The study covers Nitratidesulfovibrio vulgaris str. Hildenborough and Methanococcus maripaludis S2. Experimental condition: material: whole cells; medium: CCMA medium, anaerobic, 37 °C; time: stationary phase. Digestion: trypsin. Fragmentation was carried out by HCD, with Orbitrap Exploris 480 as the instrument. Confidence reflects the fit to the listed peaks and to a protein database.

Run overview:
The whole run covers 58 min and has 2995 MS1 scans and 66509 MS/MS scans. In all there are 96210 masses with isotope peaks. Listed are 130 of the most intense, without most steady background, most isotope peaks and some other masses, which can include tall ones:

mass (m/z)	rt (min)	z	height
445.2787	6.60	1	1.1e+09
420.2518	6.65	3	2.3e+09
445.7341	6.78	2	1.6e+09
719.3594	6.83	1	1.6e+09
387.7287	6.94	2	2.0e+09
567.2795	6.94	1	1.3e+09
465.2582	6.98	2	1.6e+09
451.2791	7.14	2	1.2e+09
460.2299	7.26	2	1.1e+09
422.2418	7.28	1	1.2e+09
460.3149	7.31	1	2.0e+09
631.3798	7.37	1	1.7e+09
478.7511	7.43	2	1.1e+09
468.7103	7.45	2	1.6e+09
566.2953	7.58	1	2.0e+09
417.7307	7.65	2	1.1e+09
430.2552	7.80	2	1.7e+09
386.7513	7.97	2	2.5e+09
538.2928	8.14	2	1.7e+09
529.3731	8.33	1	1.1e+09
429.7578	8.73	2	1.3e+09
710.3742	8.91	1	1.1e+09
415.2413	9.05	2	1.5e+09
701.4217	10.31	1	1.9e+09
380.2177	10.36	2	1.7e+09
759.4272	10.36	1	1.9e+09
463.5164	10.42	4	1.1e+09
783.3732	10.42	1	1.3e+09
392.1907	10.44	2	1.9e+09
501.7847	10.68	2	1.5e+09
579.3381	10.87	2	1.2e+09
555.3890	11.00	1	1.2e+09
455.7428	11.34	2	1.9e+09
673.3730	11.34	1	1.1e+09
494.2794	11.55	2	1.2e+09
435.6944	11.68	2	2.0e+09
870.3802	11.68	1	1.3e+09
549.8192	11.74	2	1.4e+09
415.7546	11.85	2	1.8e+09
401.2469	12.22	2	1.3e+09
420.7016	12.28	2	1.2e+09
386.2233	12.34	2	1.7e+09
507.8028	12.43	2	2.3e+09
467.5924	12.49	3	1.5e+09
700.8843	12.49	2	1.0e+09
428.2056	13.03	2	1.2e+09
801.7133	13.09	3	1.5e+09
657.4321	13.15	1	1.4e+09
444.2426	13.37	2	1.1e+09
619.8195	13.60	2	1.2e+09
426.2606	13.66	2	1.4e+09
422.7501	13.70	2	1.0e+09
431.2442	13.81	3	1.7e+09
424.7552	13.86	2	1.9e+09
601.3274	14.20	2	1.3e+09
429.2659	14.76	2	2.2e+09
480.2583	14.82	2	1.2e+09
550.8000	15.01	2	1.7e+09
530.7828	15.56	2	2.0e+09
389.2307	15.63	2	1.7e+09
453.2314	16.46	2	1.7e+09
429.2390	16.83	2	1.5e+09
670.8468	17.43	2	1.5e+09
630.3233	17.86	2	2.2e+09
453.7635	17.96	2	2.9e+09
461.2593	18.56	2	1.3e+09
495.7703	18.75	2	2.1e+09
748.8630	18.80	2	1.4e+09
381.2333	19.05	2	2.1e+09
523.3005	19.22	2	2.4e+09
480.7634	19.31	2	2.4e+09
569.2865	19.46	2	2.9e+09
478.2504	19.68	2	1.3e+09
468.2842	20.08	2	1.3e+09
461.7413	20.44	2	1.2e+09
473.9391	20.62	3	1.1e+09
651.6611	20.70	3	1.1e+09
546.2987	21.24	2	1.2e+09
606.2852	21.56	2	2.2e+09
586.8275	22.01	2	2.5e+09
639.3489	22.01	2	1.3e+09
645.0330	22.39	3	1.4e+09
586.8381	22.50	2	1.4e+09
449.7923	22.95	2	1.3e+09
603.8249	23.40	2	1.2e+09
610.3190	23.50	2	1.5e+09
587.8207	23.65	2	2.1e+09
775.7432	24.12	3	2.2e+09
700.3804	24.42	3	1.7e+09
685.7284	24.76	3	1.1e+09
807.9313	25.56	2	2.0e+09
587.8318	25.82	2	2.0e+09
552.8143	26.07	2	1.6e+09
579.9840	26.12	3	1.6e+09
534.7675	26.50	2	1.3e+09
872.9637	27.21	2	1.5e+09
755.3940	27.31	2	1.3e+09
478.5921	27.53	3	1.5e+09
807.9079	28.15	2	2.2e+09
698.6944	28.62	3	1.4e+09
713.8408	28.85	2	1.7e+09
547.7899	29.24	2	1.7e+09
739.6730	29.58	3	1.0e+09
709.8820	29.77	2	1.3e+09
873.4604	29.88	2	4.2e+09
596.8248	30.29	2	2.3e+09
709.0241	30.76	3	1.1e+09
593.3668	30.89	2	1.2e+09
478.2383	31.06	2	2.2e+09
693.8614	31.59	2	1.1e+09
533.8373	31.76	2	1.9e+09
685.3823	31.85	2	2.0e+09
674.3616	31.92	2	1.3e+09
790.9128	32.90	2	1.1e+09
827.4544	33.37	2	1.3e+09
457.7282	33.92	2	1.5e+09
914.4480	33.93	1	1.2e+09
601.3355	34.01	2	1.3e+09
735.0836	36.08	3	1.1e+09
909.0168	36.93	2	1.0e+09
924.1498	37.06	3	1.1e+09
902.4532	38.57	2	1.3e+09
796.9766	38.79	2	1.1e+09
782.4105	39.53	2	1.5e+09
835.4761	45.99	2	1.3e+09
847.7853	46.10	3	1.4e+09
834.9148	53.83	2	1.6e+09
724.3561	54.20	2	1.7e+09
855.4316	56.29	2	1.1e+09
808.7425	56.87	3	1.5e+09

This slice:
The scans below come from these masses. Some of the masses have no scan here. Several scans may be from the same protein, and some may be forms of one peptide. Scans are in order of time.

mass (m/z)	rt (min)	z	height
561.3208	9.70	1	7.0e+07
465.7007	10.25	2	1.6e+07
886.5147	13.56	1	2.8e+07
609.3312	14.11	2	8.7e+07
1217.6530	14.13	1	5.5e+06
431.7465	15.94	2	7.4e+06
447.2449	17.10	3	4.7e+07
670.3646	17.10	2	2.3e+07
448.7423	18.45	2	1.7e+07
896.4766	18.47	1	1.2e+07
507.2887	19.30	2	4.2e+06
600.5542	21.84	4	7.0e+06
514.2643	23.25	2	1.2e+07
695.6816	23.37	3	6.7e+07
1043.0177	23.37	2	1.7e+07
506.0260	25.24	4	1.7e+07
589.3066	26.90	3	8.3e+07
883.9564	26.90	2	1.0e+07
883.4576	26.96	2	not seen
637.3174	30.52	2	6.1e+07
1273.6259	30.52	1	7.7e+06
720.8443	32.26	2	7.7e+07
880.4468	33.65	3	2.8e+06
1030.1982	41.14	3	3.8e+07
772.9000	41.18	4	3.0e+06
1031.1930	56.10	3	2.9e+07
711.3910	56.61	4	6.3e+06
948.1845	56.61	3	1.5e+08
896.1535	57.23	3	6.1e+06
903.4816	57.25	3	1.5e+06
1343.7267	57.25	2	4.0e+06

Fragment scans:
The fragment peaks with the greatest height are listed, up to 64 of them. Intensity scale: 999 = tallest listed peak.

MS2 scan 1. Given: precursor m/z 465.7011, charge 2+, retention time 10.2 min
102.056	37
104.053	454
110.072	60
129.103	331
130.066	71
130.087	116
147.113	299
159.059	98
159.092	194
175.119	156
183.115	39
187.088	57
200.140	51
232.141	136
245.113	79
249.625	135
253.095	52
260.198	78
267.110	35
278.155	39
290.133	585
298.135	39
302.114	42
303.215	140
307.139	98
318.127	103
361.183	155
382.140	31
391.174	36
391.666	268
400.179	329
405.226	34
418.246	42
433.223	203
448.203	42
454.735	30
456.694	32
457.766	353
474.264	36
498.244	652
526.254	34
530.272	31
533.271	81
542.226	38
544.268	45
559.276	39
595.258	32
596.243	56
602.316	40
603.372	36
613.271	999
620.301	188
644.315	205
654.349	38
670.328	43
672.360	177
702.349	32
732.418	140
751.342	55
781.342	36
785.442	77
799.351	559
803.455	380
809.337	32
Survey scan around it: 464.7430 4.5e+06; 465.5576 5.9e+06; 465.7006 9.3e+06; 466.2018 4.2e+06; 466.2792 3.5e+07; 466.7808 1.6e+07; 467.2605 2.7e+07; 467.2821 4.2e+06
Marked peaks: 102.056: E immonium; 104.053: M immonium; 110.072: H immonium; 159.092: W immonium; 175.119: y1; 232.141: y2; 249.625: y4²⁺; 253.095: int DH; 267.110: int HE; 290.133: a2; 298.135: y5-H2O²⁺; 302.114: int WD; 307.139: y5²⁺; 318.127: b2; 361.183: y3; 391.174: y6-H2O²⁺; 391.666: y6-NH3²⁺; 400.179: y6²⁺; 456.694: precursor-H2O²⁺; 498.244: y4; 595.258: y5-H2O; 596.243: y5-NH3; 613.271: y5; 781.342: y6-H2O; 799.351: y6
Candidate peptides: {"MWDHEGR": 0.99}
Further peaks fit a co-eluting peptide: RFEPNMSDDKR (3+), giving 303.215: y2; 433.223: b3; 530.272: b4; 533.271: y4; 620.301: y5; 644.315: b5; 751.342: y6

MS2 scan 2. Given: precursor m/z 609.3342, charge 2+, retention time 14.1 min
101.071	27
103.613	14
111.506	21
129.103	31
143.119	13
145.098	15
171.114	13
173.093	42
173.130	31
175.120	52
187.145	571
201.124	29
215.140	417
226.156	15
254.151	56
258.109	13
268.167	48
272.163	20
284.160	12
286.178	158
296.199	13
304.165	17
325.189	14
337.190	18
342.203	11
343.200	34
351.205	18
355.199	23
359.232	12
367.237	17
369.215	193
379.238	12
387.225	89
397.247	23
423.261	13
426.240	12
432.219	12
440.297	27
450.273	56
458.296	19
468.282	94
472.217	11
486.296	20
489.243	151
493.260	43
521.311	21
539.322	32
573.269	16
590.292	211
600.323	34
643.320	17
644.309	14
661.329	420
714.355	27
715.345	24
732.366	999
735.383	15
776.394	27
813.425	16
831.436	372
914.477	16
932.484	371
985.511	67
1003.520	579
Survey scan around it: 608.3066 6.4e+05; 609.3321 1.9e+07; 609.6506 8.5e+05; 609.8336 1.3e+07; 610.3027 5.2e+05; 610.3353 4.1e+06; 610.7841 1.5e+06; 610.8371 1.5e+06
Marked peaks: 101.071: Q immonium; 143.119: int VA-CO; 145.098: int AT-CO; 171.114: int VA; 173.093: int AT; 173.130: int TV-CO; 175.120: y1; 187.145: a2; 201.124: int TV; 215.140: b2; 254.151: int ATV-H2O; 258.109: int QE; 268.167: b3-H2O; 272.163: int ATV; 286.178: b3; 304.165: y2; 343.200: int ATVA; 359.232: a4; 369.215: b4-H2O; 387.225: b4; 432.219: y3; 458.296: a5; 468.282: b5-H2O; 472.217: y4-NH3; 486.296: b5; 489.243: y4; 493.260: y10-H2O²⁺; 539.322: b6-H2O; 573.269: y5-NH3; 590.292: y5; 600.323: precursor-H2O²⁺; 643.320: y6-H2O; 644.309: y6-NH3; 661.329: y6; 714.355: y7-H2O; 715.345: y7-NH3; 732.366: y7; 813.425: y8-H2O; 831.436: y8; 932.484: y9; 985.511: y10-H2O; 1003.520: y10
Candidate peptides: {"TLATVAATGQER": 0.99}

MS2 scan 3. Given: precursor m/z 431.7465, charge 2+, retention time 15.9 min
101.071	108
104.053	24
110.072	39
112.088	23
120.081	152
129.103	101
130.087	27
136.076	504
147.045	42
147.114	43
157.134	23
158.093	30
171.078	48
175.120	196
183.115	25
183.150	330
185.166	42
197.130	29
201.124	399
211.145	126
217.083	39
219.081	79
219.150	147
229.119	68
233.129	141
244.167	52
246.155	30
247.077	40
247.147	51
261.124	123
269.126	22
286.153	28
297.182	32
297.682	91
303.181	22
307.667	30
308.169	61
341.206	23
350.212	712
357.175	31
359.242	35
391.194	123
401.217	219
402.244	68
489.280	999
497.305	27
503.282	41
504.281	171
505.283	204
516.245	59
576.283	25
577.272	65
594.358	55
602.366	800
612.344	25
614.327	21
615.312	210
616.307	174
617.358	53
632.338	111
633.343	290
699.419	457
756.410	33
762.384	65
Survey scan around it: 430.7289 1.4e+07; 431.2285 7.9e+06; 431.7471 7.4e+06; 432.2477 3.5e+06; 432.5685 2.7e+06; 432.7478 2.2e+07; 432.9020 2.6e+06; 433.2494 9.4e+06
Marked peaks: 101.071: Q immonium; 112.088: R-NH3 immonium; 136.076: Y immonium; 158.093: y1-NH3; 175.120: y1; 183.115: int IS-H2O; 183.150: int PI-CO; 201.124: int IS; 211.145: int PI; 233.129: a2; 261.124: b2; 286.153: y2-NH3; 303.181: y2; 341.206: y6-H2O²⁺; 350.212: y6²⁺; 402.244: y3; 489.280: y4; 602.366: y5; 699.419: y6
Candidate peptides: {"YPISVQR": 0.99}

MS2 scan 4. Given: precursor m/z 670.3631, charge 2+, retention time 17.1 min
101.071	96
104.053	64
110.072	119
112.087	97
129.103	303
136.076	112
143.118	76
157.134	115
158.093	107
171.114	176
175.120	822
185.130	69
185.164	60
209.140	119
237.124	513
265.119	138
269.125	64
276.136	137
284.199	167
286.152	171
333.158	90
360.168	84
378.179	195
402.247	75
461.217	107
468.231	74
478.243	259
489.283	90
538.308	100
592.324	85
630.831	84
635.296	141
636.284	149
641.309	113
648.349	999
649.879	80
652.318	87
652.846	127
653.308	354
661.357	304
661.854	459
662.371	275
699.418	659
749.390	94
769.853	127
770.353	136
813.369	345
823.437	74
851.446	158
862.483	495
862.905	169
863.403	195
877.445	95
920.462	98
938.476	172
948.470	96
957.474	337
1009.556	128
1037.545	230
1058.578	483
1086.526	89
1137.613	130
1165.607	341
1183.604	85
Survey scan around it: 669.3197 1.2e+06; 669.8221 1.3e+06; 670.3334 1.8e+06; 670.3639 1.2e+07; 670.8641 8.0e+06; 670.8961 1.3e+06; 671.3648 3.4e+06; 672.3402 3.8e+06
Against scan 3, the neutral mass is about 477.23 Da heavier. Shared peaks include scan 3's y1, y3, y4 and y6.
Marked peaks: 101.071: Q immonium; 112.087: R-NH3 immonium; 136.076: Y immonium; 158.093: y1-NH3; 175.120: y1; 237.124: a2; 265.119: b2; 286.152: y2-NH3; 402.247: y3; 461.217: b4-NH3; 478.243: b4; 489.283: y4; 538.308: y9²⁺; 641.309: b5; 661.357: precursor-H2O²⁺; 661.854: precursor-NH3²⁺; 699.418: y6; 851.446: b7; 862.483: y7; 920.462: b8-H2O; 938.476: b8; 1009.556: a9; 1037.545: b9; 1058.578: y9-NH3; 1137.613: a10; 1165.607: b10
Candidate peptides: {"TYGRYPISVQR": 0.99}
Further peaks fit a co-eluting peptide: VAIVSGGGSGHEPMHGGFVGR (3+), giving 171.114: b2; 284.199: b3; 592.324: y6; 957.474: y9; 1086.526: y10

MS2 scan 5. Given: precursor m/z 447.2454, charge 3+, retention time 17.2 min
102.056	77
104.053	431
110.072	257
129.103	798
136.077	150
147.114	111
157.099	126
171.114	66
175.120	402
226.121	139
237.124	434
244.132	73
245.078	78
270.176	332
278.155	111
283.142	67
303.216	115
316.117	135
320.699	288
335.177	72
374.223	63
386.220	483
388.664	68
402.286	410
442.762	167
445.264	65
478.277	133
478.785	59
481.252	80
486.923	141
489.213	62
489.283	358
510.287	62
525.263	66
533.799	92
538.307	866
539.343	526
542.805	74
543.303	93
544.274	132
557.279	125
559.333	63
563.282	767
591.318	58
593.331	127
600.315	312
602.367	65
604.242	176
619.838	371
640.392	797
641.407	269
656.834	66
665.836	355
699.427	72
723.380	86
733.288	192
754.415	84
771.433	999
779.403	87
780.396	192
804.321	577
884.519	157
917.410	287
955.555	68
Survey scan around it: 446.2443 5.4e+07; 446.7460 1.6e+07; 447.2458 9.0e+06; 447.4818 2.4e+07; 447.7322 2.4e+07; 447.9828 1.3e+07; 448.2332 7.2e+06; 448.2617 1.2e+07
The same neutral mass as scan 4, in a different charge state and at about the same time. Recurring here: scan 4's y1, y4, y6 and y9²⁺.
Marked peaks: 136.077: Y immonium; 175.120: y1; 237.124: a2; 489.283: y4; 538.307: y9²⁺; 602.367: y5; 619.838: y10²⁺; 699.427: y6
Candidate peptides: {"TYGRYPISVQR": 0.99}
Further peaks fit a co-eluting peptide: VGGDKMDEAIMTHVKR (4+), giving 157.099: b2; 303.216: y2; 402.286: y3; 539.343: y4; 640.392: y5; 771.433: y6; 884.519: y7; 955.555: y8

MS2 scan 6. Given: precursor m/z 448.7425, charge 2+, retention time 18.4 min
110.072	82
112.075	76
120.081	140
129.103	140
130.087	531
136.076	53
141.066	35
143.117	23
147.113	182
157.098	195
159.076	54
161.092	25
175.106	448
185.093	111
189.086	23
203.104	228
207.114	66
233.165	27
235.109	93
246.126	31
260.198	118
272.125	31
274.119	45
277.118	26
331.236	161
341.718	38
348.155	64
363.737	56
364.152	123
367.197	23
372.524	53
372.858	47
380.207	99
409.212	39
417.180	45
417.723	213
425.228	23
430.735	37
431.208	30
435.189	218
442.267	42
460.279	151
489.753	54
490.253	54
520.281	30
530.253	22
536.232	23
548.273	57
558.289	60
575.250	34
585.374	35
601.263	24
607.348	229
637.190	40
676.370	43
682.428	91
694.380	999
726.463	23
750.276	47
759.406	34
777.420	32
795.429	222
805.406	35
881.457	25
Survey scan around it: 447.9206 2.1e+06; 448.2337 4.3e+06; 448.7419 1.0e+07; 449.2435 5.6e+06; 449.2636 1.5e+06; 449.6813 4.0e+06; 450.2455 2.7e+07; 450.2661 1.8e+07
Marked peaks: 120.081: F immonium; 129.103: y1-H2O; 130.087: y1-NH3; 147.113: y1; 161.092: int TS-CO; 175.106: a2; 185.093: b2-H2O; 189.086: int TS; 203.104: b2; 207.114: int SF-CO; 235.109: int SF; 260.198: y2; 272.125: b3-H2O; 277.118: int FE; 331.236: y3; 348.155: int FEA; 364.152: int SFE; 435.189: int SFEA; 442.267: y4-H2O; 460.279: y4; 607.348: y5; 676.370: y6-H2O; 694.380: y6; 777.420: y7-H2O; 795.429: y7
Candidate peptides: {"TTSFEALK": 0.99}

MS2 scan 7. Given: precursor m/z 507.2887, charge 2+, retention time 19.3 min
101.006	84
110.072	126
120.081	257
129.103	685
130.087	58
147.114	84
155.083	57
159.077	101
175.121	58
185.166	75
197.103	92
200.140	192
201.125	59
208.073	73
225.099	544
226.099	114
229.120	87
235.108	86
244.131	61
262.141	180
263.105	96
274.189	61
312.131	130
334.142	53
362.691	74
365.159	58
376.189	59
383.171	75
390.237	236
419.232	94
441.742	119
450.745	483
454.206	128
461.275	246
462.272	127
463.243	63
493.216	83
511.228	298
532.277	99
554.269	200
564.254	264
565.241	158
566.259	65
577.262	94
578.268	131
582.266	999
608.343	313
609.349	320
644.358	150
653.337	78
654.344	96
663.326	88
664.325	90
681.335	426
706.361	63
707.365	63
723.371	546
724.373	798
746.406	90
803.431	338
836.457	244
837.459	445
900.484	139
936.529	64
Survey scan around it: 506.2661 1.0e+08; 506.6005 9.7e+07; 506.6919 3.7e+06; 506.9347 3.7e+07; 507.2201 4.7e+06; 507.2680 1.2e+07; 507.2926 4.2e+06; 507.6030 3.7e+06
Marked peaks: 175.121: y1; 274.189: y2; 441.742: y8-H2O²⁺; 450.745: y8²⁺; 532.277: y4; 746.406: y6; 803.431: y7; 900.484: y8
Candidate peptides: {"LPGTIEEVR": 0.90}
Further peaks fit a co-eluting peptide: SHSAAGAVIDFAKDK (3+), giving 147.114: y1; 225.099: b2; 262.141: y2; 312.131: b3; 383.171: b4; 390.237: y3; 454.206: b5; 461.275: y4; 511.228: b6; 582.266: b7; 608.343: y5; 681.335: b8; 723.371: y6; 836.457: y7

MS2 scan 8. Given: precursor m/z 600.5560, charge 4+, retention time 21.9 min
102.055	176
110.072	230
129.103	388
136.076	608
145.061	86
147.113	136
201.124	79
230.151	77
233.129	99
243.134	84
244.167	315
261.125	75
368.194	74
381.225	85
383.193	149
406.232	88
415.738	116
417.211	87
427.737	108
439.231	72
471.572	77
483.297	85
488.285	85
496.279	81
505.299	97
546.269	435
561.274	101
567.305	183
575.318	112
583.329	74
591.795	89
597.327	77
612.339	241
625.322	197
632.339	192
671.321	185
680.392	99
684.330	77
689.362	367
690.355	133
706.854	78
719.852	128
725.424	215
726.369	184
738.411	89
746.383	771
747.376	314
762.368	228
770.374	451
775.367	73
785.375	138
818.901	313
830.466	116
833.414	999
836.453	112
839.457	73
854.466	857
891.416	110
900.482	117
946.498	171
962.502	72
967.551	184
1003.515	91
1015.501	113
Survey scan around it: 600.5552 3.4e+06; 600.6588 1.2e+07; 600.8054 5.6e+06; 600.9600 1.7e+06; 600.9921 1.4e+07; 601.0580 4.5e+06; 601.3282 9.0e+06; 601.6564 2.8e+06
Marked peaks: 102.055: E immonium; 110.072: H immonium; 129.103: y1-H2O; 136.076: Y immonium; 147.113: y1; 201.124: y2-NH3; 406.232: y4; 415.738: y8²⁺; 505.299: y5; 561.274: b9²⁺; 671.321: b11²⁺; 785.375: b13²⁺; 830.466: y8; 891.416: b15²⁺
Candidate peptides: {"TGRFWAHQHYGVEPDIVTSAK": 0.90}
Further peaks fit a co-eluting peptide: KTPGVEIEISGGGSGNGIK (3+), giving 230.151: b2; 483.297: b5; 488.285: y5; 575.318: y6; 612.339: b6; 632.339: y7; 689.362: y8; 725.424: b7; 746.383: y9; 833.414: y10; 854.466: b8; 946.498: y11; 967.551: b9

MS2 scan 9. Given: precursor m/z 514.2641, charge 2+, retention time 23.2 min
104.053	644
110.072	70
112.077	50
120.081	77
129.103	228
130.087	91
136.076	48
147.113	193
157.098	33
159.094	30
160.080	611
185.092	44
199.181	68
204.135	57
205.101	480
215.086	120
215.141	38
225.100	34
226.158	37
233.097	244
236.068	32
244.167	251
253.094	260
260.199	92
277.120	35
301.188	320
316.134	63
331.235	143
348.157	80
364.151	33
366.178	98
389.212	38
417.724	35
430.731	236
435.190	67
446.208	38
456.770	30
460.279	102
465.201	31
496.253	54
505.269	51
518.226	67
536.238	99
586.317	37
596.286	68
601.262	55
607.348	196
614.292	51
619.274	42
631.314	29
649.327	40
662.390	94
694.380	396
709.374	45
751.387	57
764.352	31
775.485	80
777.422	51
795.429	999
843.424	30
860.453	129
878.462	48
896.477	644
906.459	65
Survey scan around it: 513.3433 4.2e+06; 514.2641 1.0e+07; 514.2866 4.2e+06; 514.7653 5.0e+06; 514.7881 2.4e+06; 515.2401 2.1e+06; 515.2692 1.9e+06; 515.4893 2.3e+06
Against scan 6, the neutral mass is about 131.04 Da heavier. The peaks in common include that scan's y1, y2, y3, y4, y5, y6 and y7.
Marked peaks: 104.053: M immonium; 120.081: F immonium; 129.103: y1-H2O; 130.087: y1-NH3; 147.113: y1; 205.101: a2; 215.086: b2-H2O; 233.097: b2; 260.199: y2; 277.120: int FE; 316.134: b3-H2O; 331.235: y3; 348.157: int FEA; 364.151: int SFE; 389.212: y7-H2O²⁺; 435.190: int SFEA; 460.279: y4; 465.201: int TSFE; 607.348: y5; 694.380: y6; 777.422: y7-H2O; 795.429: y7; 878.462: y8-H2O; 896.477: y8
Candidate peptides: {"MTTSFEALK": 0.99}
Further peaks fit a co-eluting peptide: DHIFTLPGK (2+), giving 204.135: y2; 253.094: b2; 301.188: y3; 366.178: b3; 614.292: b5; 662.390: y6

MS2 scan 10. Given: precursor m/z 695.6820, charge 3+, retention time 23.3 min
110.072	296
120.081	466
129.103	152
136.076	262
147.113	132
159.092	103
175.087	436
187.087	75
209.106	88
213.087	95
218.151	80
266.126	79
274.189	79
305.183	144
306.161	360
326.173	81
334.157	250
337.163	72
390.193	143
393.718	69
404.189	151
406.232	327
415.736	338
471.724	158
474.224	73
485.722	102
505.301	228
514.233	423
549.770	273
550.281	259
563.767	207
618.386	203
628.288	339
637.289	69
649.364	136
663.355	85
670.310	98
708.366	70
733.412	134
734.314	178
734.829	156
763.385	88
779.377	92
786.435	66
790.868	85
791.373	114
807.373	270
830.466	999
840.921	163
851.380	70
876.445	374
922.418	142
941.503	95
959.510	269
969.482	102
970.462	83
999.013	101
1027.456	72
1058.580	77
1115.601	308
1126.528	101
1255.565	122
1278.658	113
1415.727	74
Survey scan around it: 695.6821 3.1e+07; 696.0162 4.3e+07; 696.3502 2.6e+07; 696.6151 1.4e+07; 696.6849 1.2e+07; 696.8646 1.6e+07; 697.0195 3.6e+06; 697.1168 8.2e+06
Compared with scan 8, this peptide measures about 314.17 Da lighter. The peaks in common include that scan's y1, y4, y5, y8 and y8²⁺. Shifted by that mass, divided by the ion's charge: that scan's b9²⁺ to 404.189 (b6²⁺ here), b11²⁺ to 514.233 (b8²⁺ here), b13²⁺ to 628.288 (b10²⁺ here).
Marked peaks: 110.072: H immonium; 120.081: F immonium; 129.103: y1-H2O; 136.076: Y immonium; 147.113: y1; 159.092: W immonium; 209.106: int AH; 213.087: int PD; 218.151: y2; 266.126: int HQ; 305.183: y3; 306.161: a2; 326.173: int VEP; 334.157: b2; 337.163: int AHQ; 404.189: b6²⁺; 406.232: y4; 415.736: y8²⁺; 474.224: int AHQH; 485.722: b7²⁺; 505.301: y5; 514.233: b8²⁺; 563.767: b9²⁺; 618.386: y6; 628.288: b10²⁺; 670.310: b5; 708.366: y13²⁺; 733.412: y7; 763.385: y14-H2O²⁺; 779.377: a6; 790.868: b13²⁺; 791.373: b13²⁺ isotope; 807.373: b6; 830.466: y8; 840.921: y15²⁺; 876.445: y16²⁺; 941.503: y9-H2O; 959.510: y9; 969.482: y17²⁺; 1027.456: b8; 1058.580: y10; 1115.601: y11; 1126.528: b9; 1255.565: b10; 1278.658: y12; 1415.727: y13
Candidate peptides: {"FWAHQHYGVEPDIVTSAK": 0.99}

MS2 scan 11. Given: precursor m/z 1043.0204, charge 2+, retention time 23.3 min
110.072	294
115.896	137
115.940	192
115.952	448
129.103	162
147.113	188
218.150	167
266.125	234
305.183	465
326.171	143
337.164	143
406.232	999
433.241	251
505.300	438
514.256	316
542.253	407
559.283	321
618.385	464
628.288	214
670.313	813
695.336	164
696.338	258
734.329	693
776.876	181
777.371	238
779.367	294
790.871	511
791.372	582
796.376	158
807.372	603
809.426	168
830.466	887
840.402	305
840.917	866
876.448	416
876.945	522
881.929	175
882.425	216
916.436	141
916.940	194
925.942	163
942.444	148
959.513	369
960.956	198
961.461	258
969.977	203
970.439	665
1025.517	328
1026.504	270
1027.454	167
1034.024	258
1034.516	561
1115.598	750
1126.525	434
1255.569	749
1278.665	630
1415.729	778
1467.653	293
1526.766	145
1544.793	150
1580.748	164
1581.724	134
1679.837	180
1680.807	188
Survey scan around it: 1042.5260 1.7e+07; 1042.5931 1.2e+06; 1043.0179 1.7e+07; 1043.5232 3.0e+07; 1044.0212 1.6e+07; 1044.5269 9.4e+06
The same neutral mass as scan 10, in a different charge state and at about the same time. Recurring here: scan 10's y6, y8, y9, y11, y12, y13, y15²⁺ and y16²⁺.
Marked peaks: 110.072: H immonium; 129.103: y1-H2O; 147.113: y1; 218.150: y2; 266.125: int HQ; 305.183: y3; 326.171: int VEP; 337.164: int AHQ; 406.232: y4; 505.300: y5; 514.256: a4; 542.253: b4; 618.385: y6; 628.288: b10²⁺; 670.313: b5; 734.329: b12²⁺; 790.871: b13²⁺; 791.372: b13²⁺ isotope; 807.372: b6; 830.466: y8; 840.402: b14²⁺; 840.917: y15²⁺; 876.448: y16²⁺; 876.945: y16²⁺ isotope; 881.929: b15-H2O²⁺; 882.425: b15-NH3²⁺; 942.444: a7; 959.513: y9; 960.956: b17-H2O²⁺; 961.461: b17-H2O²⁺ isotope; 970.439: b7; 1027.454: b8; 1115.598: y11; 1126.525: b9; 1255.569: b10; 1278.665: y12; 1415.729: y13; 1467.653: b12; 1526.766: y14-NH3; 1580.748: b13
Candidate peptides: {"FWAHQHYGVEPDIVTSAK": 0.99}

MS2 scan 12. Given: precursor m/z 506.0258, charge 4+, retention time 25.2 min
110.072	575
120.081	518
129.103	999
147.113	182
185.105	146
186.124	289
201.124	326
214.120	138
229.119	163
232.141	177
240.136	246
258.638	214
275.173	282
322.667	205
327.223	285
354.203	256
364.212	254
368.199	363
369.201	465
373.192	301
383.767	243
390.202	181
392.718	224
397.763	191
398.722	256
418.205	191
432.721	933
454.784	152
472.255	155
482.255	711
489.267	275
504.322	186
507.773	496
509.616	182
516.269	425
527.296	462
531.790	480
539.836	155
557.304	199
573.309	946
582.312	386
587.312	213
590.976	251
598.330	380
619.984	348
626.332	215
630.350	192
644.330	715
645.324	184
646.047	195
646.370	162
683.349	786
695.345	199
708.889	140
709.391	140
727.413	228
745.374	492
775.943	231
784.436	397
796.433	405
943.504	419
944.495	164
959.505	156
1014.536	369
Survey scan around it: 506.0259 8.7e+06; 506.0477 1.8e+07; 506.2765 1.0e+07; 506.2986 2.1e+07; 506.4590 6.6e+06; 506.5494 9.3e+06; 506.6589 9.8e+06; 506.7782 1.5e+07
Marked peaks: 110.072: H immonium; 120.081: F immonium; 185.105: y3²⁺; 201.124: int VT; 229.119: int EV; 232.141: y2; 258.638: y4²⁺; 322.667: y6²⁺; 368.199: b7²⁺; 369.201: y3; 373.192: y7²⁺; 432.721: b8²⁺; 482.255: b9²⁺; 516.269: y4; 527.296: b5; 531.790: b10²⁺; 573.309: b11-H2O²⁺; 582.312: b11²⁺; 587.312: y5; 598.330: b6; 644.330: y6; 708.889: b14-H2O²⁺; 709.391: b14-H2O²⁺ isotope; 745.374: y7; 959.505: y9
Candidate peptides: {"VRGVDAHEVVTLTGAFHGR": 0.99}

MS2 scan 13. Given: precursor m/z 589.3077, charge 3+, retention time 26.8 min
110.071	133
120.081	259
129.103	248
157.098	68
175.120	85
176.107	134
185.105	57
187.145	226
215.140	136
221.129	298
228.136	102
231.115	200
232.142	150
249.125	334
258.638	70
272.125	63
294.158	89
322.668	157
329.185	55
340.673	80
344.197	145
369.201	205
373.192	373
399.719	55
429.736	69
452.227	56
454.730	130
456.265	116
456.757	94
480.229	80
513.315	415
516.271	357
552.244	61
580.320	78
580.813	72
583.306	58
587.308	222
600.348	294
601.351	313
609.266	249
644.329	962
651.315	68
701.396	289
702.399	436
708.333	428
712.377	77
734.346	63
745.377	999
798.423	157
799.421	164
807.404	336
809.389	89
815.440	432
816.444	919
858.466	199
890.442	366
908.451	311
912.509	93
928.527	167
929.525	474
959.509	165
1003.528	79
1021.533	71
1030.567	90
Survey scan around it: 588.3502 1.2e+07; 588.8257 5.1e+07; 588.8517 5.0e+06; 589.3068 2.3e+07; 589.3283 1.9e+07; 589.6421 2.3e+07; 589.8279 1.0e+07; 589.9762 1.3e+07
Compared with scan 12, the neutral mass is about 255.17 Da lighter. Recurring here: scan 12's y4, y4²⁺, y5, y6, y6²⁺, y7, y7²⁺ and y9. Moved by the same mass, divided by the ion's charge: scan 12's b5 to 272.125 (b3 here), b11²⁺ to 454.730 (b9²⁺ here).
Marked peaks: 110.071: H immonium; 120.081: F immonium; 129.103: a2; 157.098: b2; 175.120: y1; 185.105: y3²⁺; 187.145: int TL-CO; 215.140: int TL; 232.142: y2; 258.638: y4²⁺; 272.125: b3; 294.158: y5²⁺; 322.668: y6²⁺; 369.201: y3; 373.192: y7²⁺; 429.736: y8²⁺; 454.730: b9²⁺; 516.271: y4; 583.306: precursor-H2O³⁺; 587.308: y5; 609.266: b6; 644.329: y6; 708.333: b7; 712.377: y13²⁺; 745.377: y7; 807.404: b8; 858.466: y8; 890.442: b9-H2O; 908.451: b9; 959.509: y9; 1003.528: b10-H2O; 1021.533: b10
Candidate peptides: {"GVDAHEVVTLTGAFHGR": 0.99}
Further peaks fit a co-eluting peptide: FTINTSPLAGR (2+), giving 249.125: b2; 513.315: y5; 600.348: y6; 701.396: y7; 815.440: y8; 928.527: y9

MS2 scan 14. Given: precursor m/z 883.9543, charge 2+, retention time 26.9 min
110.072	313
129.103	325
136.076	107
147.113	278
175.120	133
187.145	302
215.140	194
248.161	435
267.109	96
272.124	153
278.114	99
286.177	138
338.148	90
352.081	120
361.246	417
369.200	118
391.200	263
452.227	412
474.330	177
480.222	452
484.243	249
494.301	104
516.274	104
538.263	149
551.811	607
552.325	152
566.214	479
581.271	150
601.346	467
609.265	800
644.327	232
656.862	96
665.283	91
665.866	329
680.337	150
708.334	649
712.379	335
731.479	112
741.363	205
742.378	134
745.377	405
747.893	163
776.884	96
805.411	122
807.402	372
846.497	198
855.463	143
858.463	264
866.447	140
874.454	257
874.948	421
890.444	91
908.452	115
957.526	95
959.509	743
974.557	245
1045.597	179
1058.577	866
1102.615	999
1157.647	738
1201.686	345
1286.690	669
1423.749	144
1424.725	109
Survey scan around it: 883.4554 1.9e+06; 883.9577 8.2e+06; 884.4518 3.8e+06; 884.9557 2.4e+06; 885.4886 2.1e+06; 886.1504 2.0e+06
Marked peaks: 110.072: H immonium; 129.103: a2; 175.120: y1; 187.145: int TL-CO; 215.140: int TL; 267.109: int HE; 272.124: b3; 338.148: int AHE; 369.200: y3; 452.227: a5; 480.222: b5; 516.274: y4; 581.271: a6; 609.265: b6; 644.327: y6; 680.337: a7; 708.334: b7; 712.379: y13²⁺; 745.377: y7; 747.893: y14²⁺; 805.411: y15²⁺; 807.402: b8; 858.463: y8; 874.454: precursor-H2O²⁺; 874.948: precursor-NH3²⁺; 890.444: b9-H2O; 908.452: b9; 959.509: y9; 1058.577: y10; 1157.647: y11; 1286.690: y12; 1423.749: y13
Candidate peptides: {"GVDAHEVVTLTGAFHGR at M+1": 0.99}

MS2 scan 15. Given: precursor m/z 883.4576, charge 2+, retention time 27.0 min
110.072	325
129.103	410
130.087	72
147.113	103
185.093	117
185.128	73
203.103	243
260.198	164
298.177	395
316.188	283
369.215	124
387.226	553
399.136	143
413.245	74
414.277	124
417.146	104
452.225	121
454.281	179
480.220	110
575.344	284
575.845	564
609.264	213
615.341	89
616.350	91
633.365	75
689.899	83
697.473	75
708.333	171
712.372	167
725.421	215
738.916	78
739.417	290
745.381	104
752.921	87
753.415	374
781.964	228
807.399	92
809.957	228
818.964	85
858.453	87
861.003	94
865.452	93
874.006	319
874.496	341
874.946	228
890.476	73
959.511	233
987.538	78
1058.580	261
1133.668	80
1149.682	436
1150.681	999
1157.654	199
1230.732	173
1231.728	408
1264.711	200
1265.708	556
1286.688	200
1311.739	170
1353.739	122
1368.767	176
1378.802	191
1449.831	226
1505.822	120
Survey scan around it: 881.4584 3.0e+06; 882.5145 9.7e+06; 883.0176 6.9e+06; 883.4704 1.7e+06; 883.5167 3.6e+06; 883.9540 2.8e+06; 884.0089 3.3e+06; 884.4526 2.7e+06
Same neutral mass as scan 13, at another charge and at about the same time. The peaks in common include that scan's b6, b7, b8, y7, y8, y9 and y13²⁺.
Marked peaks: 110.072: H immonium; 129.103: a2; 452.225: a5; 480.220: b5; 609.264: b6; 708.333: b7; 712.372: y13²⁺; 745.381: y7; 807.399: b8; 858.453: y8; 874.946: precursor-NH3²⁺; 959.511: y9; 1058.580: y10; 1157.654: y11; 1286.688: y12
Candidate peptides: {"GVDAHEVVTLTGAFHGR": 0.90}
Further peaks fit a co-eluting peptide: TTIAIDPVTRIEGHLK (2+), giving 147.113: y1; 203.103: b2; 260.198: y2; 316.188: b3; 387.226: b4; 454.281: y4; 1149.682: y10; 1264.711: y11

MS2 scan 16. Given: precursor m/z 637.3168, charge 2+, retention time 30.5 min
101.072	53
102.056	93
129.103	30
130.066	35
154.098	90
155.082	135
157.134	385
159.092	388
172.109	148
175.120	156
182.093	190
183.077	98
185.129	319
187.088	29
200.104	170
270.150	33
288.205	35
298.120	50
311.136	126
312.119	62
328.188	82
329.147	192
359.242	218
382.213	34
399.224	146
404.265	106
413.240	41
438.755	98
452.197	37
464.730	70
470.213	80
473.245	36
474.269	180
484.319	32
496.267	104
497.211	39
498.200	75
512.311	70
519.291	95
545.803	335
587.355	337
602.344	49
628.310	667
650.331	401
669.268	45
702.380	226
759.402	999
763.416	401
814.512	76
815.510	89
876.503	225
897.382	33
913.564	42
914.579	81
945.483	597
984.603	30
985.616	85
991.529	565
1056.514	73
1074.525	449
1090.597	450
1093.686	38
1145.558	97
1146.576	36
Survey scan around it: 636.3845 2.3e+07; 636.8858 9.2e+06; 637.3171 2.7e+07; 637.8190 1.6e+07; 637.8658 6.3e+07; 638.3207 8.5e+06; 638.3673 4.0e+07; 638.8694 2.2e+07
Marked peaks: 101.072: a1; 102.056: E immonium; 159.092: W immonium; 172.109: a2; 175.120: y1; 182.093: b2-H2O; 183.077: b2-NH3; 200.104: b2; 288.205: y2; 311.136: b3-H2O; 312.119: b3-NH3; 329.147: b3; 359.242: y3; 413.240: int IDAL; 464.730: y8-NH3²⁺; 473.245: y8²⁺; 474.269: y4; 497.211: b4-H2O; 498.200: b4-NH3; 587.355: y5; 628.310: precursor-H2O²⁺; 669.268: b6-H2O; 702.380: y6; 759.402: y7; 897.382: b8-H2O; 945.483: y8; 1056.514: y9-H2O; 1074.525: y9; 1145.558: y10
Candidate peptides: {"QAEWGDIDALR": 0.99}
Further peaks fit a co-eluting peptide: AIVDLIMDKTR (2+), giving 185.129: b2; 399.224: b4; 404.265: y3; 512.311: b5; 519.291: y4; 650.331: y5; 763.416: y6; 876.503: y7; 991.529: y8; 1090.597: y9

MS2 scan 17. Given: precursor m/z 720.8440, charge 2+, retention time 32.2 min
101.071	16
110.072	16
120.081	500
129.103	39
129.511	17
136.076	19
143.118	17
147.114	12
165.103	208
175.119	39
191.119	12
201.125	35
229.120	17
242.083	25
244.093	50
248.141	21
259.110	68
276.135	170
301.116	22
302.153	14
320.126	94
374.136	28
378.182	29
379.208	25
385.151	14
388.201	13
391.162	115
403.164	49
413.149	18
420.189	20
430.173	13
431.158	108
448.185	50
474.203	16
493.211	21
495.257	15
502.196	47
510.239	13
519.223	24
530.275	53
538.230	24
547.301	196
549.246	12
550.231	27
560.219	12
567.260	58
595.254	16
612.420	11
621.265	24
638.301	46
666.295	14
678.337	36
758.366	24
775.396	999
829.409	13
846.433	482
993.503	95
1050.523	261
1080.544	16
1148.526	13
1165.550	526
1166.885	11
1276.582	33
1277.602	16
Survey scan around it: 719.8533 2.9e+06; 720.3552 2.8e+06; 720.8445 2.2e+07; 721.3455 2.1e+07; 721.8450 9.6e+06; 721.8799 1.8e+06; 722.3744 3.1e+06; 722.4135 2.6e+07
Marked peaks: 101.071: Q immonium; 120.081: F immonium; 175.119: y1; 244.093: int QD; 248.141: a2; 259.110: b2-NH3; 276.135: b2; 301.116: int QDG; 320.126: int DGF; 374.136: b3-NH3; 379.208: y3; 388.201: y7²⁺; 391.162: b3; 420.189: a4; 430.173: b4-H2O; 431.158: b4-NH3; 448.185: b4; 530.275: y5-NH3; 547.301: y5; 567.260: a5; 595.254: b5; 638.301: y12-H2O²⁺; 666.295: b6; 678.337: y6; 758.366: y7-NH3; 775.396: y7; 829.409: y8-NH3; 846.433: y8; 993.503: y9; 1050.523: y10; 1148.526: y11-NH3; 1165.550: y11; 1276.582: y12-NH3
Candidate peptides: {"FQDGFAPMPAGFR": 0.99}

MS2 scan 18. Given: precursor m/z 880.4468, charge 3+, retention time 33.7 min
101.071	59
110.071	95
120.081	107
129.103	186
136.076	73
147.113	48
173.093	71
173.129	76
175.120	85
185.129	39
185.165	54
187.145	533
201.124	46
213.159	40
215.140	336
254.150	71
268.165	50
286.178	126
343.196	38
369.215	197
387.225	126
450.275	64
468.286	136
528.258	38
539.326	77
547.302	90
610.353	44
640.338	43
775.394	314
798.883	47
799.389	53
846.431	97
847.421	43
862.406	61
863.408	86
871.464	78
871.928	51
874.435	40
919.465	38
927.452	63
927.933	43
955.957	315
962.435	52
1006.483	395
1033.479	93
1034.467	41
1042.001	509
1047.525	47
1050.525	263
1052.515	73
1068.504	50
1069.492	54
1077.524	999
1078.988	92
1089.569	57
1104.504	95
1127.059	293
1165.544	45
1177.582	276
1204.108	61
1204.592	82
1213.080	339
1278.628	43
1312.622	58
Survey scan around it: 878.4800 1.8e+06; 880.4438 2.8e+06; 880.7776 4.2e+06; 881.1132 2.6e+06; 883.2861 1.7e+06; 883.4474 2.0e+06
Relative to scan 17, this peptide measures about 1198.65 Da heavier. Shared peaks include that scan's y1, y5, y7, y8, y10 and y11.
Marked peaks: 101.071: Q immonium; 120.081: F immonium; 173.093: int AT; 173.129: int TV-CO; 175.120: y1; 185.129: int LA; 187.145: a2; 201.124: int TV; 215.140: b2; 268.165: b3-H2O; 286.178: b3; 369.215: b4-H2O; 387.225: b4; 468.286: b5-H2O; 539.326: b6-H2O; 547.302: y5; 610.353: b7-H2O; 775.394: y7; 798.883: y14²⁺; 799.389: y14²⁺ isotope; 846.431: y8; 863.408: y15²⁺; 874.435: precursor-H2O³⁺; 927.452: y16²⁺; 955.957: y17²⁺; 1006.483: y18²⁺; 1042.001: y19²⁺; 1050.525: y10; 1068.504: y20-H2O²⁺; 1077.524: y20²⁺; 1127.059: y21²⁺; 1165.544: y11; 1177.582: y22²⁺; 1204.108: y23-H2O²⁺; 1204.592: y23-NH3²⁺; 1213.080: y23²⁺
Candidate peptides: {"TLATVAATGQERFQDGFAPMPAGFR": 0.99}

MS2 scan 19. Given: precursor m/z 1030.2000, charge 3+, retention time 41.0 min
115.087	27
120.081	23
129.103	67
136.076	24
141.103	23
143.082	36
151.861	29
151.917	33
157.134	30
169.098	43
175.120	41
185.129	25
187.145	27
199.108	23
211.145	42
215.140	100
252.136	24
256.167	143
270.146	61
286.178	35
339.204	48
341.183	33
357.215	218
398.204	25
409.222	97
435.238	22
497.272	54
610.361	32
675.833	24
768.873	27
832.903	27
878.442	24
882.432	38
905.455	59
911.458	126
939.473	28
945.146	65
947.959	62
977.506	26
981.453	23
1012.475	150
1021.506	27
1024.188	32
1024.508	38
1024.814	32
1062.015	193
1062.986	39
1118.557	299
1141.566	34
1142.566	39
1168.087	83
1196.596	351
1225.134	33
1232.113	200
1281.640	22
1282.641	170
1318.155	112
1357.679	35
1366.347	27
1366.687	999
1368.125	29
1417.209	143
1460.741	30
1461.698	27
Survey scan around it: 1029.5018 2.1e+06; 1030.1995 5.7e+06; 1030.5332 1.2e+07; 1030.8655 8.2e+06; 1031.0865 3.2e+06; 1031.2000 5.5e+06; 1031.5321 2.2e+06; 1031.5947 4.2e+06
Marked peaks: 115.087: a2; 136.076: Y immonium; 141.103: int PA-CO; 143.082: b2; 157.134: int AI-CO; 169.098: int PA; 175.120: y1; 185.129: int AI; 187.145: int IT-CO; 199.108: int TP; 215.140: int IT; 252.136: int TPA-H2O; 256.167: b3; 270.146: int TPA; 286.178: int AIT; 339.204: b4-H2O; 341.183: int PATA; 357.215: b4; 398.204: int PATAG; 409.222: y3; 497.272: int PATAGV; 675.833: y12²⁺; 768.873: y14²⁺; 832.903: y15²⁺; 882.432: y16²⁺; 945.146: y27³⁺; 947.959: y17²⁺; 981.453: y8; 1012.475: y18²⁺; 1024.188: precursor-H2O³⁺; 1062.015: y19²⁺; 1118.557: y20²⁺; 1168.087: y21²⁺; 1196.596: y22²⁺; 1232.113: y23²⁺; 1282.641: y24²⁺; 1318.155: y25²⁺; 1357.679: y26-H2O²⁺; 1366.687: y26²⁺; 1417.209: y27²⁺; 1461.698: y13-H2O
Candidate peptides: {"AAITPATAGVLVEMVQGEGGVRPMTQDYAR": 0.99}

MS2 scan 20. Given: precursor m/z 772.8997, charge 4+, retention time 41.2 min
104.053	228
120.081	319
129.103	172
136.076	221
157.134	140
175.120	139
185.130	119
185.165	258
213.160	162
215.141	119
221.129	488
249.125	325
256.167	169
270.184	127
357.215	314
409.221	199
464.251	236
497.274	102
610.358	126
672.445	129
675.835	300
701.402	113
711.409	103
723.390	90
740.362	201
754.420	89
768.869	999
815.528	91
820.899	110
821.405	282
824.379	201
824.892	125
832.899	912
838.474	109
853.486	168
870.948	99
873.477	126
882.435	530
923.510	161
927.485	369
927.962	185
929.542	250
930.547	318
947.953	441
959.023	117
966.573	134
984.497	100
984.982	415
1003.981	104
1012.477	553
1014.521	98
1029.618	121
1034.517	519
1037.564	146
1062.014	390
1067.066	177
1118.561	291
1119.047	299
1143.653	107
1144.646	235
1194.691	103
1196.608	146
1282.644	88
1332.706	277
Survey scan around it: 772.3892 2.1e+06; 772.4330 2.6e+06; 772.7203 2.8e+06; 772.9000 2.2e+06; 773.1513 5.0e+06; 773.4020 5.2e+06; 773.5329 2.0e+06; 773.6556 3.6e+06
Same neutral mass as scan 19, in a different charge state and at about the same time. Shared peaks include scan 19's y15²⁺, y16²⁺, y17²⁺, y18²⁺, y19²⁺, y20²⁺, y22²⁺ and y24²⁺.
Marked peaks: 104.053: M immonium; 136.076: Y immonium; 157.134: int AI-CO; 175.120: y1; 185.130: int AI; 185.165: int VL-CO; 213.160: int VL; 215.141: int IT; 256.167: b3; 270.184: int GVL; 357.215: b4; 409.221: y3; 497.274: int PATAGV; 675.835: y12²⁺; 740.362: y13²⁺; 754.420: b9; 768.869: y14²⁺; 824.379: y15-NH3²⁺; 832.899: y15²⁺; 853.486: b10; 882.435: y16²⁺; 947.953: y17²⁺; 966.573: b11; 1012.477: y18²⁺; 1062.014: y19²⁺; 1118.561: y20²⁺; 1194.691: b13; 1196.608: y22²⁺; 1282.644: y24²⁺
Candidate peptides: {"AAITPATAGVLVEMVQGEGGVRPMTQDYAR": 0.99}

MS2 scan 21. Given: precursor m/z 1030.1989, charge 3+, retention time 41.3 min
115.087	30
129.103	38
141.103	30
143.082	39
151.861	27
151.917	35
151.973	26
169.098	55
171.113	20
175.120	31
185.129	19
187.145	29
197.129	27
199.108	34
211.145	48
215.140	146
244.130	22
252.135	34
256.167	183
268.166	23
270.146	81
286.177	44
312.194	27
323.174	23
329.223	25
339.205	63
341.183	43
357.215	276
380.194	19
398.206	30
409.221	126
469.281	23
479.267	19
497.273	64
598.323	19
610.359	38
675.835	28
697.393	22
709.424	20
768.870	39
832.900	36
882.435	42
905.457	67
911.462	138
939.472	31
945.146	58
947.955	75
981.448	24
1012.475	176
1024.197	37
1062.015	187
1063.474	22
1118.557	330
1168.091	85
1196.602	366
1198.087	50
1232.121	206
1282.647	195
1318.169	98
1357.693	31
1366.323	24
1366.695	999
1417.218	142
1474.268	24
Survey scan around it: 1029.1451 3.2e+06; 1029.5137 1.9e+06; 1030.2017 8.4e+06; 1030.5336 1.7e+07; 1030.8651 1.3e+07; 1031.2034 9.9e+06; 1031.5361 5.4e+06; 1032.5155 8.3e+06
The same precursor as scan 19 and at about the same time. Recurring here: that scan's y21²⁺, y22²⁺, y23²⁺, y24²⁺, y25²⁺, y26²⁺, y27²⁺ and y27³⁺.
Marked peaks: 115.087: a2; 141.103: int PA-CO; 143.082: b2; 169.098: int PA; 171.113: int TP-CO; 175.120: y1; 185.129: int AI; 187.145: int IT-CO; 197.129: int IT-H2O; 199.108: int TP; 215.140: int IT; 244.130: int ATA; 252.135: int TPA-H2O; 256.167: b3; 268.166: int AIT-H2O; 270.146: int TPA; 286.177: int AIT; 312.194: int ITP; 329.223: a4; 339.205: b4-H2O; 341.183: int PATA; 357.215: b4; 398.206: int PATAG; 409.221: y3; 497.273: int PATAGV; 675.835: y12²⁺; 697.393: b8; 768.870: y14²⁺; 832.900: y15²⁺; 882.435: y16²⁺; 945.146: y27³⁺; 947.955: y17²⁺; 981.448: y8; 1012.475: y18²⁺; 1024.197: precursor-H2O³⁺; 1062.015: y19²⁺; 1118.557: y20²⁺; 1168.091: y21²⁺; 1196.602: y22²⁺; 1232.121: y23²⁺; 1282.647: y24²⁺; 1318.169: y25²⁺; 1357.693: y26-H2O²⁺; 1366.695: y26²⁺; 1417.218: y27²⁺
Candidate peptides: {"AAITPATAGVLVEMVQGEGGVRPMTQDYAR": 0.99}

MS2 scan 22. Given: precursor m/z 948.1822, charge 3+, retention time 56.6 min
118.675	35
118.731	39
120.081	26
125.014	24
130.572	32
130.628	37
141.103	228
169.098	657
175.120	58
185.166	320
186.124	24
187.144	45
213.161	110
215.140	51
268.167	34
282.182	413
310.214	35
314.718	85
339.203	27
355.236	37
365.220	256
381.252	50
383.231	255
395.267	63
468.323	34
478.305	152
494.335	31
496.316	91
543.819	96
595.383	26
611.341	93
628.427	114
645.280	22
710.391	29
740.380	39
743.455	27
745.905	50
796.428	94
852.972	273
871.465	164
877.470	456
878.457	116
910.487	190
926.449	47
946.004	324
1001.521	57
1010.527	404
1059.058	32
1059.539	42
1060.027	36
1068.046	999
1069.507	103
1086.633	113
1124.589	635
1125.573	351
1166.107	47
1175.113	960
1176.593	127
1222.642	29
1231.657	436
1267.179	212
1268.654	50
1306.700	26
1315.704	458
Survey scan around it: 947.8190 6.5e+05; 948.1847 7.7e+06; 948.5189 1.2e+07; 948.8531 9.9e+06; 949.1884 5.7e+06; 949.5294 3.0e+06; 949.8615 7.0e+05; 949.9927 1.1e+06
Marked peaks: 120.081: F immonium; 141.103: int PA-CO; 169.098: int PA; 175.120: y1; 185.166: a2; 187.144: int LT-CO; 213.161: b2; 215.140: int LT; 268.167: int VPA; 282.182: int PAL; 310.214: b3; 314.718: y5²⁺; 381.252: b4; 383.231: int PALT; 494.335: b5; 496.316: int PALTI; 543.819: y9²⁺; 595.383: b6; 611.341: int PALTID; 628.427: y5; 710.391: y12²⁺; 743.455: y6; 745.905: y13²⁺; 796.428: y14²⁺; 852.972: y15²⁺; 877.470: y24³⁺; 910.487: y16²⁺; 946.004: y17²⁺; 1001.521: y18-H2O²⁺; 1010.527: y18²⁺; 1068.046: y19²⁺; 1086.633: y9; 1124.589: y20²⁺; 1166.107: y21-H2O²⁺; 1175.113: y21²⁺; 1222.642: y22-H2O²⁺; 1231.657: y22²⁺; 1267.179: y23²⁺; 1306.700: y24-H2O²⁺; 1315.704: y24²⁺
Candidate peptides: {"LVPALTIDEADLTAFADTLEDILARR": 0.99}

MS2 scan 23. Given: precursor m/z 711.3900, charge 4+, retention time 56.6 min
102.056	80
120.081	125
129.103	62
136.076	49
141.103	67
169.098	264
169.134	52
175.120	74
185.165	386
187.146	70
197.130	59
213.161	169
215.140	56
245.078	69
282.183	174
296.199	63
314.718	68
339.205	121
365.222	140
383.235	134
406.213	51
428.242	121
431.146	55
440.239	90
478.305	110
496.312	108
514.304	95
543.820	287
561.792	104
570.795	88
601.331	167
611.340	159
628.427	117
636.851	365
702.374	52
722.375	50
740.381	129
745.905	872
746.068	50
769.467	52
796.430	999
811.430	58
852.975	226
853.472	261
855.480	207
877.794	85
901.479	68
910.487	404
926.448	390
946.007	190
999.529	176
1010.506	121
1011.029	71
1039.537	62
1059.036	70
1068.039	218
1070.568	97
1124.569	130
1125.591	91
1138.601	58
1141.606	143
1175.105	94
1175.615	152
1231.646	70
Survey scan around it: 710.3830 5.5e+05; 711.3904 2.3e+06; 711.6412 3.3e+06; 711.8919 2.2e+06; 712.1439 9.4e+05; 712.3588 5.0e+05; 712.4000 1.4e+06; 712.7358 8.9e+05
The same neutral mass as scan 22, at another charge and at about the same time. Recurring here: that scan's y14²⁺, y15²⁺, y16²⁺, y17²⁺, y19²⁺, y20²⁺, y21²⁺ and y22²⁺.
Marked peaks: 102.056: E immonium; 120.081: F immonium; 141.103: int PA-CO; 169.098: int PA; 169.134: int VP-CO; 175.120: y1; 185.165: a2; 187.146: int LT-CO; 197.130: int VP; 213.161: b2; 215.140: int LT; 245.078: int DE; 282.183: int PAL; 314.718: y5²⁺; 428.242: y7-NH3²⁺; 496.312: int PALTI; 543.820: y9²⁺; 601.331: y10²⁺; 611.340: int PALTID; 628.427: y5; 636.851: y11²⁺; 745.905: y13²⁺; 796.430: y14²⁺; 852.975: y15²⁺; 853.472: y15²⁺ isotope; 855.480: y7-NH3; 901.479: y16-H2O²⁺; 910.487: y16²⁺; 946.007: y17²⁺; 1059.036: y19-H2O²⁺; 1068.039: y19²⁺; 1124.569: y20²⁺; 1138.601: b11; 1175.105: y21²⁺; 1175.615: y21²⁺ isotope; 1231.646: y22²⁺
Candidate peptides: {"LVPALTIDEADLTAFADTLEDILARR": 0.99}

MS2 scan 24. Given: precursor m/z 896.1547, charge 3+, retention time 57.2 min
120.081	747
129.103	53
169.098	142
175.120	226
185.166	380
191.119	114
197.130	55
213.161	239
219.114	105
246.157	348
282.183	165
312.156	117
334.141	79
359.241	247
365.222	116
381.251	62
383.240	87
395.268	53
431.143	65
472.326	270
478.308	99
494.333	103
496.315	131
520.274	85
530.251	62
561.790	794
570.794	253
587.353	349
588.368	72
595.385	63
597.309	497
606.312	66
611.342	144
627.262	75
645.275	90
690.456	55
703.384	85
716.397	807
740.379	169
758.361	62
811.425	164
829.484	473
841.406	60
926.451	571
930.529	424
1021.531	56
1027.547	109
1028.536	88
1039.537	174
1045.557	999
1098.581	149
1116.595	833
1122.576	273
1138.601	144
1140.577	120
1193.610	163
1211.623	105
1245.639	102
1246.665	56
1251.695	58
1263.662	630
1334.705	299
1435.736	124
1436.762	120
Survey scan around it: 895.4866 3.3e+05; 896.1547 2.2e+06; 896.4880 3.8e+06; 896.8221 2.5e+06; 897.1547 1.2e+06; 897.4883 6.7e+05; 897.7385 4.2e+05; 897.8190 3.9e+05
Compared with scan 22, the neutral mass is about 156.08 Da lighter. The peaks in common include that scan's b2, b4, b5, b6 and y1. Shifted by that mass: that scan's y9 to 930.529 (y8 here).
Marked peaks: 120.081: F immonium; 169.098: int PA; 175.120: y1; 185.166: a2; 191.119: int AF-CO; 197.130: int VP; 213.161: b2; 219.114: int AF; 246.157: y2; 282.183: int PAL; 334.141: int FAD; 359.241: y3; 381.251: b4; 431.143: int DEAD; 472.326: y4; 494.333: b5; 496.315: int PALTI; 587.353: y5; 595.385: b6; 611.342: int PALTID; 690.456: b7-H2O; 716.397: y6; 829.484: y7; 930.529: y8; 1027.547: y9-H2O; 1028.536: y9-NH3; 1045.557: y9; 1098.581: y10-H2O; 1116.595: y10; 1138.601: b11; 1251.695: b12; 1263.662: y11; 1334.705: y12; 1435.736: y13
Candidate peptides: {"LVPALTIDEADLTAFADTLEDILAR": 0.99}

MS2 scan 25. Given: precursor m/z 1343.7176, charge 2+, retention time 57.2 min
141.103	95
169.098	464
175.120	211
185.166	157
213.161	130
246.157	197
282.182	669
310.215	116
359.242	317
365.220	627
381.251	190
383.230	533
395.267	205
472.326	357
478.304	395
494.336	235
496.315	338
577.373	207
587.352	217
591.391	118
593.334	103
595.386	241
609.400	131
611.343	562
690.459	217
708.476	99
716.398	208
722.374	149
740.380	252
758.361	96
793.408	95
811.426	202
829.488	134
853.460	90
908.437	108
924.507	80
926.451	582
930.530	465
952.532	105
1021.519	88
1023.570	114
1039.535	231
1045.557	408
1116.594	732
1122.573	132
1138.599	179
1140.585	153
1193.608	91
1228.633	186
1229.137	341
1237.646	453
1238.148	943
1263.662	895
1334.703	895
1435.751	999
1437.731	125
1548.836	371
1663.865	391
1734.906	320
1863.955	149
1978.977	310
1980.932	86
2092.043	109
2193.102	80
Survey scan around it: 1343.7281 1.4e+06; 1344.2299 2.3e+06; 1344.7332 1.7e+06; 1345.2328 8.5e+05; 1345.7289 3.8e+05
Same neutral mass as scan 24, at another charge and at about the same time. Recurring here: that scan's y6, y7, y8, y9, y10, y11, y12 and y13.
Marked peaks: 141.103: int PA-CO; 169.098: int PA; 175.120: y1; 185.166: a2; 213.161: b2; 246.157: y2; 282.182: int PAL; 310.215: b3; 359.242: y3; 381.251: b4; 383.230: int PALT; 472.326: y4; 494.336: b5; 496.315: int PALTI; 577.373: b6-H2O; 587.352: y5; 595.386: b6; 611.343: int PALTID; 690.459: b7-H2O; 708.476: b7; 716.398: y6; 829.488: y7; 930.530: y8; 952.532: b9; 1023.570: b10; 1045.557: y9; 1116.594: y10; 1138.599: b11; 1228.633: y23-H2O²⁺; 1229.137: y23-NH3²⁺; 1237.646: y23²⁺; 1238.148: y23²⁺ isotope; 1263.662: y11; 1334.703: y12; 1435.751: y13; 1548.836: y14; 1663.865: y15; 1734.906: y16; 1863.955: y17; 1978.977: y18; 2092.043: y19; 2193.102: y20
Candidate peptides: {"LVPALTIDEADLTAFADTLEDILAR": 0.99}

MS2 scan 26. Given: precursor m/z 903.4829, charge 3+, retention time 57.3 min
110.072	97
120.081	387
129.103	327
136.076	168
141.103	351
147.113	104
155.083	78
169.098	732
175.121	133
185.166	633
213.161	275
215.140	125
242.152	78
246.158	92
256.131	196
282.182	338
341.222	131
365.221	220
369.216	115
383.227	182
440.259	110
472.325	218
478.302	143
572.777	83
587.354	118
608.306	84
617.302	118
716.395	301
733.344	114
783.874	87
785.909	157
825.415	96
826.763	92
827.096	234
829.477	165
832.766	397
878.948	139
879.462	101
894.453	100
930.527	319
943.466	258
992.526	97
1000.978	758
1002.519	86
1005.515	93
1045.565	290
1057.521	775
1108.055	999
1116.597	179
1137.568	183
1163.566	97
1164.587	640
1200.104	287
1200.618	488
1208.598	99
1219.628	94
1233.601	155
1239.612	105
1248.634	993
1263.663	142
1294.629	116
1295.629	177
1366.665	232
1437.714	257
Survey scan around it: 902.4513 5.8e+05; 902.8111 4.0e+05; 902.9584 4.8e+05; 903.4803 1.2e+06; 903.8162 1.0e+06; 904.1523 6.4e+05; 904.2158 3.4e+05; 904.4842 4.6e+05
Against scan 24, the neutral mass is about 21.98 Da heavier. The peaks in common include that scan's y4, y5, y6, y7, y8, y9, y10 and y11.
Marked peaks: 120.081: F immonium; 141.103: int PA-CO; 169.098: int PA; 175.121: y1; 185.166: a2; 213.161: b2; 215.140: int LT; 246.158: y2; 282.182: int PAL; 472.325: y4; 587.354: y5; 716.395: y6; 829.477: y7; 878.948: y16²⁺; 930.527: y8; 943.466: y17²⁺; 1000.978: y18²⁺; 1045.565: y9; 1057.521: y19²⁺; 1108.055: y20²⁺; 1116.597: y10; 1164.587: y21²⁺; 1200.104: y22²⁺; 1239.612: y23-H2O²⁺; 1248.634: y23²⁺; 1263.663: y11
Candidate peptides: {"LVPALTIDEADLTAFADTLEDILAR with a sodium ion in place of a proton (+21.982 Da); the site is not settled": 0.90}

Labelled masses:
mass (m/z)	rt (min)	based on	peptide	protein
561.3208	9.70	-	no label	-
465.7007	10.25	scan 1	MWDHEGR	argD
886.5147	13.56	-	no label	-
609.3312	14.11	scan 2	TLATVAATGQER	argD
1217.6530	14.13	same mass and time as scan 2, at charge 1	TLATVAATGQER	argD
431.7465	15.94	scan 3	YPISVQR	argD
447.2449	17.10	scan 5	TYGRYPISVQR	argD
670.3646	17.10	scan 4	TYGRYPISVQR	argD
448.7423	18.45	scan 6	TTSFEALK	argD
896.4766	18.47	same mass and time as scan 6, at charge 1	TTSFEALK	argD
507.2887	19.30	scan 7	LPGTIEEVR	argD
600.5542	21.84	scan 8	TGRFWAHQHYGVEPDIVTSAK	argD
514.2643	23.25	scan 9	MTTSFEALK	argD
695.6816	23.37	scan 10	FWAHQHYGVEPDIVTSAK	argD
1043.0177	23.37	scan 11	FWAHQHYGVEPDIVTSAK	argD
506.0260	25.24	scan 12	VRGVDAHEVVTLTGAFHGR	argD
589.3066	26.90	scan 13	GVDAHEVVTLTGAFHGR	argD
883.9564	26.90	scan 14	GVDAHEVVTLTGAFHGR at M+1	argD
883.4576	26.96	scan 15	GVDAHEVVTLTGAFHGR	argD
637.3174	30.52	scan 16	QAEWGDIDALR	argD
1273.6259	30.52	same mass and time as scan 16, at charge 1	QAEWGDIDALR	argD
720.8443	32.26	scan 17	FQDGFAPMPAGFR	argD
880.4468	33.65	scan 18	TLATVAATGQERFQDGFAPMPAGFR	argD
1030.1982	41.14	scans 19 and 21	AAITPATAGVLVEMVQGEGGVRPMTQDYAR	argD
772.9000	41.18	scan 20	AAITPATAGVLVEMVQGEGGVRPMTQDYAR	argD
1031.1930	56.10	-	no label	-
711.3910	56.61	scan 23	LVPALTIDEADLTAFADTLEDILARR	argD
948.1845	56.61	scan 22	LVPALTIDEADLTAFADTLEDILARR	argD
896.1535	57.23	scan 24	LVPALTIDEADLTAFADTLEDILAR	argD
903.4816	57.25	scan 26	LVPALTIDEADLTAFADTLEDILAR, carrying a sodium ion in place of a proton (+21.982 Da) at an undetermined site	argD
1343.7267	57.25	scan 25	LVPALTIDEADLTAFADTLEDILAR	argD

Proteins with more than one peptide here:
- Scans 1, 2, 3, 4, 5, 6, 7, 8, 9, 10, 11, 12, 13, 14, 15, 16, 17, 18, 19, 20, 21, 22, 23, 24, 25 and 26: 17 peptides of Acetylornithine aminotransferase (argD, Q729K3, Nitratidesulfovibrio vulgaris). These scans cover residues 1-9, 19-29, 35-41, 125-209, 234-254, 328-336 and 374-399 of its 399 residues.